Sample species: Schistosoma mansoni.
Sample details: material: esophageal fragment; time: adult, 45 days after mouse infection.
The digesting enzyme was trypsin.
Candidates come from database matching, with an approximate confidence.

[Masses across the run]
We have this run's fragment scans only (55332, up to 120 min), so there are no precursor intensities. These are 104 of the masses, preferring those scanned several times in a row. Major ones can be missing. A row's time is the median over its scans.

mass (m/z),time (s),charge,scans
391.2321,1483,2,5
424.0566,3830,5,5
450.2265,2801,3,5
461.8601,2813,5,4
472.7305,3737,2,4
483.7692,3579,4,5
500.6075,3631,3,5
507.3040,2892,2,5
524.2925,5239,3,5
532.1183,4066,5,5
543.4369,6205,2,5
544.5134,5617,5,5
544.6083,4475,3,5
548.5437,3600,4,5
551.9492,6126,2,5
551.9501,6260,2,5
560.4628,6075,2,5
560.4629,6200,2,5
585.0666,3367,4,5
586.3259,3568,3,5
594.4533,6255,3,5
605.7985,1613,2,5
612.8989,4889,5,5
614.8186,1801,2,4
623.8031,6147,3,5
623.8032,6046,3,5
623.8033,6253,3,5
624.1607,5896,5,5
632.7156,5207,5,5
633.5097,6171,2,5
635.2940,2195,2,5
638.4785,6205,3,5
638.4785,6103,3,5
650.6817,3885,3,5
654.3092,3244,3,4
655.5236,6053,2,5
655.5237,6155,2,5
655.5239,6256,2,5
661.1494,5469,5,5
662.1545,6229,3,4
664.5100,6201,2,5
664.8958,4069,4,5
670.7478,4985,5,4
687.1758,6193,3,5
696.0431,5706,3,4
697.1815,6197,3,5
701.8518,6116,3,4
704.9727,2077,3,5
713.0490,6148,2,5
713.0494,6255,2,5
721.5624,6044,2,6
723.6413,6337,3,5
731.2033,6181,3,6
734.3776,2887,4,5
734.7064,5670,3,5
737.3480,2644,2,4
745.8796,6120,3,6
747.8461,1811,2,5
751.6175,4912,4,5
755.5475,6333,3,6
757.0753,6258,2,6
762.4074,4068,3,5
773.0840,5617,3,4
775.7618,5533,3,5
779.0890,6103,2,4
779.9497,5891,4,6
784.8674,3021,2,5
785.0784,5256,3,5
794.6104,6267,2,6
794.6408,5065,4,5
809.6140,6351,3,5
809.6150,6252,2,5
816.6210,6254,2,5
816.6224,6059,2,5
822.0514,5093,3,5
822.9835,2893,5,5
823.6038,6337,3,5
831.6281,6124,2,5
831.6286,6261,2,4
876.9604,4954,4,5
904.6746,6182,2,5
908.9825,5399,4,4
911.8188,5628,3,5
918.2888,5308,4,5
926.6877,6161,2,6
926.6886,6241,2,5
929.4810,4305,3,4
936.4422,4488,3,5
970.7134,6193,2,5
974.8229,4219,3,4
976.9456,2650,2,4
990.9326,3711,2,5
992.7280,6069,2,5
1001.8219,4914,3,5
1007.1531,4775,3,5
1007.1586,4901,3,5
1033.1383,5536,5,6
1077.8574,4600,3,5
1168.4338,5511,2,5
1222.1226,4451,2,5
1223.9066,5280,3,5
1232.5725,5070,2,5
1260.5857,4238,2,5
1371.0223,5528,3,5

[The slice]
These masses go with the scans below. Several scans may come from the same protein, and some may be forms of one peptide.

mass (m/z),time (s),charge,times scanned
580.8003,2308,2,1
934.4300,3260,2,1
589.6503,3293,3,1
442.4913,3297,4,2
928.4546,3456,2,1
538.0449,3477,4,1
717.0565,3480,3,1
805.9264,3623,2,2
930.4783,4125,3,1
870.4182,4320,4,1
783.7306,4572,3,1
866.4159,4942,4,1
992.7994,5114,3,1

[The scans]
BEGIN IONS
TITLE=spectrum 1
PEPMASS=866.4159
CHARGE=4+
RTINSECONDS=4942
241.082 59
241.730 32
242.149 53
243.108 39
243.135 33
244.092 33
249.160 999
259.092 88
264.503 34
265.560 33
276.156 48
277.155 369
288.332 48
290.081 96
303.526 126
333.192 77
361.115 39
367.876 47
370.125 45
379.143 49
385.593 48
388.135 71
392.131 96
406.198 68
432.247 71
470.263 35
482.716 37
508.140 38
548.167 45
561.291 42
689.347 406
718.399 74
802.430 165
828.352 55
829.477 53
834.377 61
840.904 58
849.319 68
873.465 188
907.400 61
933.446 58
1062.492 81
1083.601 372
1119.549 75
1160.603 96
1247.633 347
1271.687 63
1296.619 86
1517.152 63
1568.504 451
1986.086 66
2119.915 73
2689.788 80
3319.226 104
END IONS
Rank 1: YLEEEYIKDLLQNMGDNFSAEEIRQTWK
Match confidence: fairly high, 90%
Source protein: Myosin regulatory light chain, putative (G4LUD9)
Annotated peaks: 333.192 (y2) | 718.399 (y5) | 1160.603 (y9) | 1247.633 (y10) | 840.904 (y14²⁺) | 277.155 (b2) | 406.198 (b3) | 1296.619 (b10) | 689.347 (y11-NH3²⁺) | 249.160 (a2) | 241.082 (internal EE-H2O) | 242.149 (internal LQ) | 243.108 (internal QN) | 243.135 (internal LE) | 259.092 (internal EE) | 370.125 (internal EEE-H2O) | 388.135 (internal EEE) | 470.263 (internal DLLQ)

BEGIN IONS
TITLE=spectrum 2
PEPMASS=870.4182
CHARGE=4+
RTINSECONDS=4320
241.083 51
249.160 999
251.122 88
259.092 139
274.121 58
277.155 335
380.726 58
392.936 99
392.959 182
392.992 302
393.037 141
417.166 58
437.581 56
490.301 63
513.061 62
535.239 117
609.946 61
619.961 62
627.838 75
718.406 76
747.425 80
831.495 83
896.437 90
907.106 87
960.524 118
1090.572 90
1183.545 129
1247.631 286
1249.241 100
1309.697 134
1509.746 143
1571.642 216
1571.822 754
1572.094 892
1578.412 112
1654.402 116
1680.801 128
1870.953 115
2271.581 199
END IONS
Relative to scan 1, the neutral mass is about 16.01 Da heavier. Recurring here: that scan's b2, y5 and y10.
Rank 1: YLEEEYIKDLLQNM[Oxidation]GDNFSAEEIRQTWK
Match confidence: fairly high, 90%
Source protein: Myosin regulatory light chain, putative (G4LUD9)
Annotated peaks: 718.406 (y5) | 831.495 (y6) | 960.524 (y7) | 1247.631 (y10) | 1680.801 (y14) | 609.946 (y15³⁺) | 277.155 (b2) | 535.239 (b4) | 1183.545 (b9) | 249.160 (a2)

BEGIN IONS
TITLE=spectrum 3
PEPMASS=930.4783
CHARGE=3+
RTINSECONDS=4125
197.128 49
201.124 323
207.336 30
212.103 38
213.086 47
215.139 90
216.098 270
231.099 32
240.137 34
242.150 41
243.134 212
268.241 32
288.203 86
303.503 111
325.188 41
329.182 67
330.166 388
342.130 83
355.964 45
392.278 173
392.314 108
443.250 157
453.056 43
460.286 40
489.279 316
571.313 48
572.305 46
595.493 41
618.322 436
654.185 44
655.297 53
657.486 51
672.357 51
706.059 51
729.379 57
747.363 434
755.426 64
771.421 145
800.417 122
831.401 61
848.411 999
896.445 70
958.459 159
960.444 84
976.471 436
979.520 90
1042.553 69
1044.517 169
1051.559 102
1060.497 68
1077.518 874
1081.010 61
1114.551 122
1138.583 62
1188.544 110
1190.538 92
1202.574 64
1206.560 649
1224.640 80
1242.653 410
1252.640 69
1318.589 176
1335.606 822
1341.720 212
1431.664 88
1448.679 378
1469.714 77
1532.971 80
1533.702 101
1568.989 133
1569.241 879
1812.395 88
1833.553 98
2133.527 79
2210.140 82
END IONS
Rank 1: SLELQKTELEAVLEETQTEESNLR
Match confidence: medium, 75%
Other possibilities: another sequence or form, very low, 25%
Annotated peaks: 288.203 (y2) | 489.279 (y4) | 618.322 (y5) | 747.363 (y6) | 848.411 (y7) | 976.471 (y8) | 1077.518 (y9) | 1206.560 (y10) | 1335.606 (y11) | 1448.679 (y12) | 201.124 (b2) | 330.166 (b3) | 443.250 (b4) | 571.313 (b5) | 1242.653 (b11) | 1341.720 (b12) | 958.459 (y8-H2O) | 1060.497 (y9-NH3) | 1188.544 (y10-H2O) | 1431.664 (y12-NH3) | 1224.640 (b11-H2O) | 213.086 (internal TE-H2O) | 215.139 (internal LE-CO) | 231.099 (internal TE) | 242.150 (internal LQ) | 243.134 (internal LE)

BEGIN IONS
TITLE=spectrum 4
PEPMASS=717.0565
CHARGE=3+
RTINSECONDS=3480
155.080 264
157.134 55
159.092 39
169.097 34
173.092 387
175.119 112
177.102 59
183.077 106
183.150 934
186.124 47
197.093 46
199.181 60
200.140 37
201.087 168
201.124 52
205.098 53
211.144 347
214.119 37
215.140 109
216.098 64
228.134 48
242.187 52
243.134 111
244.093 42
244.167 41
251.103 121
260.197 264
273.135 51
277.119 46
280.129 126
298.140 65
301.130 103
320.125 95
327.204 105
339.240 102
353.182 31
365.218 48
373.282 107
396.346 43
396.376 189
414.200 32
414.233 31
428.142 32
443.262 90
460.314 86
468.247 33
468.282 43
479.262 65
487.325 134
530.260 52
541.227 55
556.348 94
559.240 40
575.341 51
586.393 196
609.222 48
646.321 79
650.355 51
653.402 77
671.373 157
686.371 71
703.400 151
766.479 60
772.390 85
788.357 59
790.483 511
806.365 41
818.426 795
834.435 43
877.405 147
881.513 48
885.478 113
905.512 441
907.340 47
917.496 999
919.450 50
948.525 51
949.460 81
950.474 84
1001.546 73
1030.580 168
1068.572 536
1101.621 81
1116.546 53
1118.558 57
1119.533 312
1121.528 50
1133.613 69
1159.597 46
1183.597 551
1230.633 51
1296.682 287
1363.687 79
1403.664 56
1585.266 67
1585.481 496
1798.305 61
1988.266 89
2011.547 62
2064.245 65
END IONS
Rank 1: EAPIKEGKLDYDGFVNLIK
Match confidence: high, 99%
Source protein: Myosin regulatory light chain, putative (G4LUD9)
Annotated peaks: 260.197 (y2) | 373.282 (y3) | 487.325 (y4) | 244.167 (y4²⁺) | 586.393 (y5) | 790.483 (y7) | 905.512 (y8) | 1068.572 (y9) | 1183.597 (y10) | 1296.682 (y11) | 201.087 (b2) | 298.140 (b3) | 242.187 (y2-H2O) | 1001.546 (y18-H2O²⁺) | 183.077 (b2-H2O) | 280.129 (b3-H2O) | 650.355 (b6-H2O) | 173.092 (a2) | 320.125 (internal DGF) | 327.204 (internal VNL) | 339.240 (internal PIK) | 414.233 (internal GKLD) | 443.262 (internal KEGK) | 468.282 (internal PIKE) | 653.402 (internal PIKEGK)

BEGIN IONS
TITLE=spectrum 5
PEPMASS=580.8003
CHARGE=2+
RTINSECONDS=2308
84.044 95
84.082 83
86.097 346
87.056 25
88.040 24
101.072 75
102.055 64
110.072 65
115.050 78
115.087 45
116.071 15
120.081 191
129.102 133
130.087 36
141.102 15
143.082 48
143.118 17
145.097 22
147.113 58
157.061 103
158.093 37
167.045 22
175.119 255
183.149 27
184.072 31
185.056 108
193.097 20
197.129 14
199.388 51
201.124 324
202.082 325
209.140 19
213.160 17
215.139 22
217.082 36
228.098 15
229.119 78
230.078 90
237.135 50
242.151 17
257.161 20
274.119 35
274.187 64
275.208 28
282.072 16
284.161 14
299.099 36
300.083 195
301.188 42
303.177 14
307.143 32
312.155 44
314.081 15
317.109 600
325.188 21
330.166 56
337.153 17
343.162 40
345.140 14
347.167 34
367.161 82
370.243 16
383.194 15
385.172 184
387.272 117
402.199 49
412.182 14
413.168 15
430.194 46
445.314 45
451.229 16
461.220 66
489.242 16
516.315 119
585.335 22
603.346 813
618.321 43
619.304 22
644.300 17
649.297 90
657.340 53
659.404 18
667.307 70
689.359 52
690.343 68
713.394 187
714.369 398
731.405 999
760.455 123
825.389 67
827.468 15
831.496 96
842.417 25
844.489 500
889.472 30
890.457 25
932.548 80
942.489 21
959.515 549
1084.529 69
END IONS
Rank 1: none found

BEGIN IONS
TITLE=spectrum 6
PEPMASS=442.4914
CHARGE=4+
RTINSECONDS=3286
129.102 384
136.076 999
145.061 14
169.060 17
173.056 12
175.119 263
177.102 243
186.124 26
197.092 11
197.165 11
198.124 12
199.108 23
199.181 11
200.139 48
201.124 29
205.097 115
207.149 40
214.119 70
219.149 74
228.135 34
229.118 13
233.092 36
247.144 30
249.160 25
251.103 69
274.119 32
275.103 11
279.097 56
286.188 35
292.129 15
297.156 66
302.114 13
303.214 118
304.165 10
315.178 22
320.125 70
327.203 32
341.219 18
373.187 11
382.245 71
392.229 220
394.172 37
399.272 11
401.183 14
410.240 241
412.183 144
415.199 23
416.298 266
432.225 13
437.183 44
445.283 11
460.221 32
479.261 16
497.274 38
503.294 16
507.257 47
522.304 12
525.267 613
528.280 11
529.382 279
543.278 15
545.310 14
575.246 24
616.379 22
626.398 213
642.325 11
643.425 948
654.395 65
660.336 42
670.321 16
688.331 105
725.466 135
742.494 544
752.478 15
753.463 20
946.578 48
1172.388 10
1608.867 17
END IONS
Rank 1: EGKLDYDGFVNLIKR
Match confidence: high, 99%
Source protein: Myosin regulatory light chain, putative (G4LUD9)
Annotated peaks: 175.119 (y1) | 303.214 (y2) | 416.298 (y3) | 529.382 (y4) | 643.425 (y5) | 742.494 (y6) | 445.283 (y7²⁺) | 946.578 (y8) | 543.278 (b5) | 286.188 (y2-NH3) | 399.272 (y3-NH3) | 200.139 (y3-NH3²⁺) | 626.398 (y5-NH3) | 725.466 (y6-NH3) | 522.304 (y9-H2O²⁺) | 169.060 (b2-H2O) | 297.156 (b3-H2O) | 410.240 (b4-H2O) | 525.267 (b5-H2O) | 688.331 (b6-H2O) | 145.061 (internal DG-CO) | 173.056 (internal DG) | 177.102 (internal GF-CO) | 186.124 (internal GK) | 201.124 (internal LD-CO) | 205.097 (internal GF) | 214.119 (internal VN) | 219.149 (internal FV-CO) | 228.135 (internal NL) | 229.118 (internal LD) | 247.144 (internal FV) | 251.103 (internal DY-CO) | 279.097 (internal DY) | 304.165 (internal GFV) | 320.125 (internal DGF) | 327.203 (internal VNL) | 341.219 (internal NLI) | 136.076 (immonium Y)

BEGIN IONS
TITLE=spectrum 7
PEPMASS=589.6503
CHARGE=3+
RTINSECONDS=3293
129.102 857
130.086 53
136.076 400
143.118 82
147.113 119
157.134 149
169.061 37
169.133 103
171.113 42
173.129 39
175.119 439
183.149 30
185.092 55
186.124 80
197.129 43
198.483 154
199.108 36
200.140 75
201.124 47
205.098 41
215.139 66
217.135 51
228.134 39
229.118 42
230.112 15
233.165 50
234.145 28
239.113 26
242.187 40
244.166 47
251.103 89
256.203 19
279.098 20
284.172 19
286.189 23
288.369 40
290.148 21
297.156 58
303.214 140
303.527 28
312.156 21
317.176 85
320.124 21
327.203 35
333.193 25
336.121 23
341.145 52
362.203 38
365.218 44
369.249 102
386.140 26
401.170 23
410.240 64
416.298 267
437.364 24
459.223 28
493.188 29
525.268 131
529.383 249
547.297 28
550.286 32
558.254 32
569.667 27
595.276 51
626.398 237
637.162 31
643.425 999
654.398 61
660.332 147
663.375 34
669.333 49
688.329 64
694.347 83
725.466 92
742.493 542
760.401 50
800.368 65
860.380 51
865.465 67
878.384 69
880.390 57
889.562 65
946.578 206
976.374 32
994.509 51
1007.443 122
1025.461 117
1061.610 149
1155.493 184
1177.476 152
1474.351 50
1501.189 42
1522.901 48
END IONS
Same neutral mass as scan 6, in a different charge state and at about the same time. Shared peaks include that scan's y1, y2, y3, y4, y5, y6 and y8.
Rank 1: EGKLDYDGFVNLIKR
Match confidence: fairly high, 90%
Source protein: Myosin regulatory light chain, putative (G4LUD9)
Annotated peaks: 175.119 (y1) | 303.214 (y2) | 416.298 (y3) | 529.383 (y4) | 643.425 (y5) | 742.493 (y6) | 889.562 (y7) | 946.578 (y8) | 1061.610 (y9) | 878.384 (b8) | 1025.461 (b9) | 286.189 (y2-NH3) | 200.140 (y3-NH3²⁺) | 626.398 (y5-NH3) | 725.466 (y6-NH3) | 169.061 (b2-H2O) | 297.156 (b3-H2O) | 410.240 (b4-H2O) | 525.268 (b5-H2O) | 688.329 (b6-H2O) | 860.380 (b8-H2O) | 1007.443 (b9-H2O) | 186.124 (internal GK) | 201.124 (internal LD-CO) | 205.098 (internal GF) | 228.134 (internal NL) | 229.118 (internal LD) | 242.187 (internal KL) | 251.103 (internal DY-CO) | 279.098 (internal DY) | 320.124 (internal DGF) | 327.203 (internal VNL) | 336.121 (internal YDG) | 136.076 (immonium Y)

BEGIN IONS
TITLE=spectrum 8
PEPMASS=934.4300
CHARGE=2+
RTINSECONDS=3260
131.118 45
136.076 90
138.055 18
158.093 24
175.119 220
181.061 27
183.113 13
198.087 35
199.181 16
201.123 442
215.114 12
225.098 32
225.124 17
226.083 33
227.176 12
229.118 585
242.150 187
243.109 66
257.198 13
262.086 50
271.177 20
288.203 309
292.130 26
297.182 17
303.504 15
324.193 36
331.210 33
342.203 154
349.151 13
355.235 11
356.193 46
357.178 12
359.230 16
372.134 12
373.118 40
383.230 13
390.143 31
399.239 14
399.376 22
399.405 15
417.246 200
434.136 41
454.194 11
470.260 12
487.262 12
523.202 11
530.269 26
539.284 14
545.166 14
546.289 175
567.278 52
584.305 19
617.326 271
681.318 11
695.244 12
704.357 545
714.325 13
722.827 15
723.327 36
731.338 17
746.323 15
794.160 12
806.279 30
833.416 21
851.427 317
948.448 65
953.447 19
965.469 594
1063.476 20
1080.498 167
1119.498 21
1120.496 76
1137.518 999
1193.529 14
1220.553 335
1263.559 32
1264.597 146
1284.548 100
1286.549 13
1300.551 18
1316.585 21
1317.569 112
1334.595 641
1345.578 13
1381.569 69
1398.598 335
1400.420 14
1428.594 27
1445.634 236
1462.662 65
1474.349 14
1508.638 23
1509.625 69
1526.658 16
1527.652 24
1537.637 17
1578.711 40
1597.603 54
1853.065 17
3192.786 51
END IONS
Rank 1: DLLQNM[Oxidation]GDNFSAEEIR
Match confidence: high, 99%
Source protein: Myosin regulatory light chain, putative (G4LUD9)
Annotated peaks: 175.119 (y1) | 288.203 (y2) | 417.246 (y3) | 546.289 (y4) | 617.326 (y5) | 704.357 (y6) | 851.427 (y7) | 965.469 (y8) | 1080.498 (y9) | 1137.518 (y10) | 1284.548 (y11) | 1398.598 (y12) | 1526.658 (y13) | 229.118 (b2) | 342.203 (b3) | 470.260 (b4) | 584.305 (b5) | 731.338 (b6) | 158.093 (y1-NH3) | 271.177 (y2-NH3) | 399.239 (y3-H2O) | 833.416 (y7-H2O) | 948.448 (y8-NH3) | 1063.476 (y9-NH3) | 1119.498 (y10-H2O) | 1120.496 (y10-NH3) | 1220.553 (y11-CH4SO) | 1334.595 (y12-CH4SO) | 1381.569 (y12-NH3) | 1462.662 (y13-CH4SO) | 1508.638 (y13-H2O) | 1509.625 (y13-NH3) | 324.193 (b3-H2O) | 567.278 (b5-NH3) | 201.123 (a2) | 199.181 (internal LL-CO) | 215.114 (internal QN-CO) | 227.176 (internal LL) | 242.150 (internal LQ) | 243.109 (internal QN) | 262.086 (internal NM[Oxidation]) | 355.235 (internal LLQ) | 356.193 (internal LQN) | 390.143 (internal QNM[Oxidation]) | 434.136 (internal NM[Oxidation]GD) | 1527.652 (y13 isotope)
Likely co-fragmented peptide: YQGAADPVDC[Carbamidomethyl]FTVDGVR, 2+, precursor 935.43. Ions: 292.130 (b2) | 331.210 (y3) | 349.151 (b3) | 953.447 (y8) | 1264.597 (y11)

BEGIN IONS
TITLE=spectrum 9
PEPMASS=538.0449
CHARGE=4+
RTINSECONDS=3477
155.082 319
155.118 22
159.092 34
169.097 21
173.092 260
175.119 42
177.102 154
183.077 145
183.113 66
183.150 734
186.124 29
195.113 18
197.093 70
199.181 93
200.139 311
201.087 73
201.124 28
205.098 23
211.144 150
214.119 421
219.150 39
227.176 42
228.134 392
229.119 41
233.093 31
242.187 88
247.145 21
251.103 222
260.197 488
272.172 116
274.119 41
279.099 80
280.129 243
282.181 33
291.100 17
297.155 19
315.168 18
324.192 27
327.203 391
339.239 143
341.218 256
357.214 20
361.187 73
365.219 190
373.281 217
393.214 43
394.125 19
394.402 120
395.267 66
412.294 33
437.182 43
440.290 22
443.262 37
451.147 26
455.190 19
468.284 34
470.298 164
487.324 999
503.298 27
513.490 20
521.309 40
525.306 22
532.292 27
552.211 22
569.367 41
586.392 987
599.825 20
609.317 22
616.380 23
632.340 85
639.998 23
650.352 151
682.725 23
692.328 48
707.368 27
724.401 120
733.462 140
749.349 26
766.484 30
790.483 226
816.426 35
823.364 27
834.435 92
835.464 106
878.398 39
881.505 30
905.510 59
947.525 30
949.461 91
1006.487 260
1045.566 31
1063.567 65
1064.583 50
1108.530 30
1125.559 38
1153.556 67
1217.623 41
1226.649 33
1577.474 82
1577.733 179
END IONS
The same neutral mass as scan 4, in a different charge state and at about the same time. Recurring here: scan 4's b2, y2, y3, y4, y5, y7 and y8.
Rank 1: EAPIKEGKLDYDGFVNLIK
Match confidence: fairly high, 90%
Source protein: Myosin regulatory light chain, putative (G4LUD9)
Annotated peaks: 260.197 (y2) | 373.281 (y3) | 487.324 (y4) | 586.392 (y5) | 733.462 (y6) | 790.483 (y7) | 905.510 (y8) | 201.087 (b2) | 242.187 (y2-H2O) | 470.298 (y4-NH3) | 569.367 (y5-NH3) | 183.077 (b2-H2O) | 280.129 (b3-H2O) | 393.214 (b4-H2O) | 521.309 (b5-H2O) | 707.368 (b7-H2O) | 835.464 (b8-H2O) | 532.292 (b10-H2O²⁺) | 1226.649 (b11-H2O) | 173.092 (a2) | 169.097 (internal AP) | 177.102 (internal GF-CO) | 183.150 (internal PI-CO) | 186.124 (internal GK) | 199.181 (internal LI-CO) | 200.139 (internal NL-CO) | 201.124 (internal LD-CO) | 205.098 (internal GF) | 211.144 (internal PI) | 214.119 (internal VN) | 219.150 (internal FV-CO) | 227.176 (internal LI) | 228.134 (internal NL) | 229.119 (internal LD) | 247.145 (internal FV) | 251.103 (internal DY-CO) | 279.099 (internal DY) | 282.181 (internal API) | 297.155 (internal KEG-H2O) | 315.168 (internal KEG) | 327.203 (internal VNL) | 339.239 (internal PIK) | 341.218 (internal NLI) | 357.214 (internal KLD) | 361.187 (internal FVN) | 394.125 (internal DYD) | 440.290 (internal VNLI) | 443.262 (internal KEGK) | 451.147 (internal DYDG) | 468.284 (internal PIKE) | 525.306 (internal PIKEG)

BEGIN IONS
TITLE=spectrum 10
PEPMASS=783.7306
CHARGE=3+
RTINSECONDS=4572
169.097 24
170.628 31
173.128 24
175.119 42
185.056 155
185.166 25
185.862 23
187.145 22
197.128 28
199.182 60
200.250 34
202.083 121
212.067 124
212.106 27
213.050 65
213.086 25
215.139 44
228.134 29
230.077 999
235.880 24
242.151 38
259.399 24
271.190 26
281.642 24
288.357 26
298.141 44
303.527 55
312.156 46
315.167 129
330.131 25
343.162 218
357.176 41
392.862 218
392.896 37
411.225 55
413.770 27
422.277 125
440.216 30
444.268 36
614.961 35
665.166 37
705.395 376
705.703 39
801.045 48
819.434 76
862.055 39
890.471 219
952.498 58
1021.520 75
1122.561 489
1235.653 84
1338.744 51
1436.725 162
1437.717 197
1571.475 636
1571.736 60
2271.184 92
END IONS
Rank 1: DNILQDTLSNLTMANPADFKK
Match confidence: high, 99%
Source protein: Putative hect E3 ubiquitin ligase (A0A5K4EPN5)
Annotated peaks: 422.277 (y3) | 705.395 (y6) | 819.434 (y7) | 890.471 (y8) | 1021.520 (y9) | 1122.561 (y10) | 1235.653 (y11) | 1436.725 (y13) | 230.077 (b2) | 343.162 (b3) | 212.067 (b2-H2O) | 213.050 (b2-NH3) | 202.083 (a2) | 315.167 (a3) | 169.097 (internal PA) | 187.145 (internal TL-CO) | 197.128 (internal TL-H2O) | 215.139 (internal TL) | 228.134 (internal NI) | 242.151 (internal LQ) | 357.176 (internal LQD) | 1437.717 (y13 isotope)

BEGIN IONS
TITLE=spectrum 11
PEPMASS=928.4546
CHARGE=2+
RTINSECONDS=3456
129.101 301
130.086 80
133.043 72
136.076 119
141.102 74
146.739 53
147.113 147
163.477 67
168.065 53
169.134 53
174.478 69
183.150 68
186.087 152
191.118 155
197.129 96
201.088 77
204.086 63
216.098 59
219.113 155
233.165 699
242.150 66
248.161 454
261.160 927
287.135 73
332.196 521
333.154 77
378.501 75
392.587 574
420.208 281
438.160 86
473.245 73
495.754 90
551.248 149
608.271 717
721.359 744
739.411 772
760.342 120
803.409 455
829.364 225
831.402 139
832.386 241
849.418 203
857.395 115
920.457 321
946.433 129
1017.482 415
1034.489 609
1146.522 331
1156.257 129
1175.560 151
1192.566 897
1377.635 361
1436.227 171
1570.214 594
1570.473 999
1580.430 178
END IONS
Rank 1: LFAFGQGTNAQLGMGDTK
Match confidence: high, 99%
Source protein: Putative hect E3 ubiquitin ligase (A0A5K4EPN5)
Annotated peaks: 147.113 (y1) | 248.161 (y2) | 420.208 (y4) | 551.248 (y5) | 608.271 (y6) | 849.418 (y8) | 920.457 (y9) | 1034.489 (y10) | 1192.566 (y12) | 1377.635 (y14) | 261.160 (b2) | 332.196 (b3) | 721.359 (b7) | 129.101 (y1-H2O) | 130.086 (y1-NH3) | 831.402 (y8-H2O) | 832.386 (y8-NH3) | 1017.482 (y10-NH3) | 233.165 (a2) | 186.087 (internal GQ) | 191.118 (internal FA-CO) | 216.098 (internal TN) | 219.113 (internal FA) | 242.150 (internal QL) | 287.135 (internal QGT) | 333.154 (internal FGQ)

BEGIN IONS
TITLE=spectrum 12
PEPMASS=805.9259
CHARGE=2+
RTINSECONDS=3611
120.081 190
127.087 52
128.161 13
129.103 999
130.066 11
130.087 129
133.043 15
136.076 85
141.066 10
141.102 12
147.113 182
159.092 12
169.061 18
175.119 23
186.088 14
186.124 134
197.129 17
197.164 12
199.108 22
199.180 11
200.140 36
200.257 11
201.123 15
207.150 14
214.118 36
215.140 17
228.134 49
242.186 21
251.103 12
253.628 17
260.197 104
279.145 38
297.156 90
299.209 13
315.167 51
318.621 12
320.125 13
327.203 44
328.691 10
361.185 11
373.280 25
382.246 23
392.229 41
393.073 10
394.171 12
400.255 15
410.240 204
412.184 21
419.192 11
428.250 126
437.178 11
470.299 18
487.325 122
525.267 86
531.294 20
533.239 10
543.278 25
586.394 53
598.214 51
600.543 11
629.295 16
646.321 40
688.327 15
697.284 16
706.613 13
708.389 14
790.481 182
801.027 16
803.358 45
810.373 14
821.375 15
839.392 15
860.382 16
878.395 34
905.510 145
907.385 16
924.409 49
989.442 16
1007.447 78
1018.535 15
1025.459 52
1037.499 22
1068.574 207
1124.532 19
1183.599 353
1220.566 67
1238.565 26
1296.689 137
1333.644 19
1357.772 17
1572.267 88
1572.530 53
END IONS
Relative to scan 7, this peptide measures about 156.09 Da lighter. The peaks in common include that scan's b8 and b9. Shifted by that mass: scan 7's y5 to 487.325 (y4 here), y6 to 586.394 (y5 here), y8 to 790.481 (y7 here), y9 to 905.510 (y8 here).
Rank 1: EGKLDYDGFVNLIK
Match confidence: high, 99%
Source protein: Myosin regulatory light chain, putative (G4LUD9)
Annotated peaks: 147.113 (y1) | 260.197 (y2) | 373.280 (y3) | 487.325 (y4) | 586.394 (y5) | 790.481 (y7) | 905.510 (y8) | 1068.574 (y9) | 1183.599 (y10) | 1296.689 (y11) | 315.167 (b3) | 428.250 (b4) | 543.278 (b5) | 821.375 (b7) | 878.395 (b8) | 1025.459 (b9) | 1124.532 (b10) | 1238.565 (b11) | 129.103 (y1-H2O) | 130.087 (y1-NH3) | 242.186 (y2-H2O) | 470.299 (y4-NH3) | 169.061 (b2-H2O) | 297.156 (b3-H2O) | 410.240 (b4-H2O) | 525.267 (b5-H2O) | 688.327 (b6-H2O) | 803.358 (b7-H2O) | 860.382 (b8-H2O) | 1007.447 (b9-H2O) | 1220.566 (b11-H2O) | 1333.644 (b12-H2O) | 400.255 (a4) | 186.124 (internal GK) | 200.140 (internal NL-CO) | 214.118 (internal VN) | 228.134 (internal NL) | 299.209 (internal GKL) | 320.125 (internal DGF) | 327.203 (internal VNL) | 361.185 (internal FVN) | 419.192 (internal DGFV) | 120.081 (immonium F) | 136.076 (immonium Y)

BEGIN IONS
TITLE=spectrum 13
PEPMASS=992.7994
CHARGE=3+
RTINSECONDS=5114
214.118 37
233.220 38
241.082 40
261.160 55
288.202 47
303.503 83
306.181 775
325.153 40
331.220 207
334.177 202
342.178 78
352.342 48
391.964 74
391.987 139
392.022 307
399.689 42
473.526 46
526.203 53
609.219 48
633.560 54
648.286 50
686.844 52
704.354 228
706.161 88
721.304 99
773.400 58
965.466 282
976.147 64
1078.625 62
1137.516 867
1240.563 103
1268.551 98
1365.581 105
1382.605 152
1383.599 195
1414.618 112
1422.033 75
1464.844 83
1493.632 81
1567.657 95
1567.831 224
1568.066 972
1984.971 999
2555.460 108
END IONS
Rank 1: [Carbamidomethyl]-YLEEEYIKDLLQNMGDNFSAEEIR
Match confidence: low, 40%
Other possibilities: another sequence or form, low, 60%
Source protein: Myosin regulatory light chain, putative (G4LUD9), if the peptide is right
Annotated peaks: 288.202 (y2) | 704.354 (y6) | 965.466 (y8) | 1137.516 (y10) | 1268.551 (y11) | 1382.605 (y12) | 334.177 (b2) | 721.304 (b5) | 1240.563 (b9) | 1365.581 (y12-NH3) | 1493.632 (y13-NH3) | 306.181 (a2) | 1383.599 (y12 isotope)

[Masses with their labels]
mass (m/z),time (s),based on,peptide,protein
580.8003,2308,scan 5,unknown,-
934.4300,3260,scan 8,DLLQNM[Oxidation]GDNFSAEEIR,"Myosin regulatory light chain, putative (G4LUD9)"
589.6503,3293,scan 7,EGKLDYDGFVNLIKR,"Myosin regulatory light chain, putative (G4LUD9)"
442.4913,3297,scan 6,EGKLDYDGFVNLIKR,"Myosin regulatory light chain, putative (G4LUD9)"
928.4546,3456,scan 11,LFAFGQGTNAQLGMGDTK,Putative hect E3 ubiquitin ligase (A0A5K4EPN5)
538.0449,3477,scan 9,EAPIKEGKLDYDGFVNLIK,"Myosin regulatory light chain, putative (G4LUD9)"
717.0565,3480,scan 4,EAPIKEGKLDYDGFVNLIK,"Myosin regulatory light chain, putative (G4LUD9)"
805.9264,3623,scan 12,EGKLDYDGFVNLIK,"Myosin regulatory light chain, putative (G4LUD9)"
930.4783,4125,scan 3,SLELQKTELEAVLEETQTEESNLR (uncertain),-
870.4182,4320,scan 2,YLEEEYIKDLLQNM[Oxidation]GDNFSAEEIRQTWK,"Myosin regulatory light chain, putative (G4LUD9)"
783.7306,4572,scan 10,DNILQDTLSNLTMANPADFKK,Putative hect E3 ubiquitin ligase (A0A5K4EPN5)
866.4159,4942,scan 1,YLEEEYIKDLLQNMGDNFSAEEIRQTWK,"Myosin regulatory light chain, putative (G4LUD9)"
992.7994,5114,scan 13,[Carbamidomethyl]-YLEEEYIKDLLQNMGDNFSAEEIR (only a guess),"Myosin regulatory light chain, putative (G4LUD9), if the peptide is right"

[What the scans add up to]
- Scans 1, 2, 4, 6, 7, 8, 9 and 12: 5 peptides of Myosin regulatory light chain, putative (G4LUD9). These scans cover residues 148-195 of its 200 residues. Scan 13 may belong here too.
- Scans 10 and 11: 2 peptides of Putative hect E3 ubiquitin ligase (A0A5K4EPN5). These scans cover residues 416-433 and 886-906 of its 1228 residues.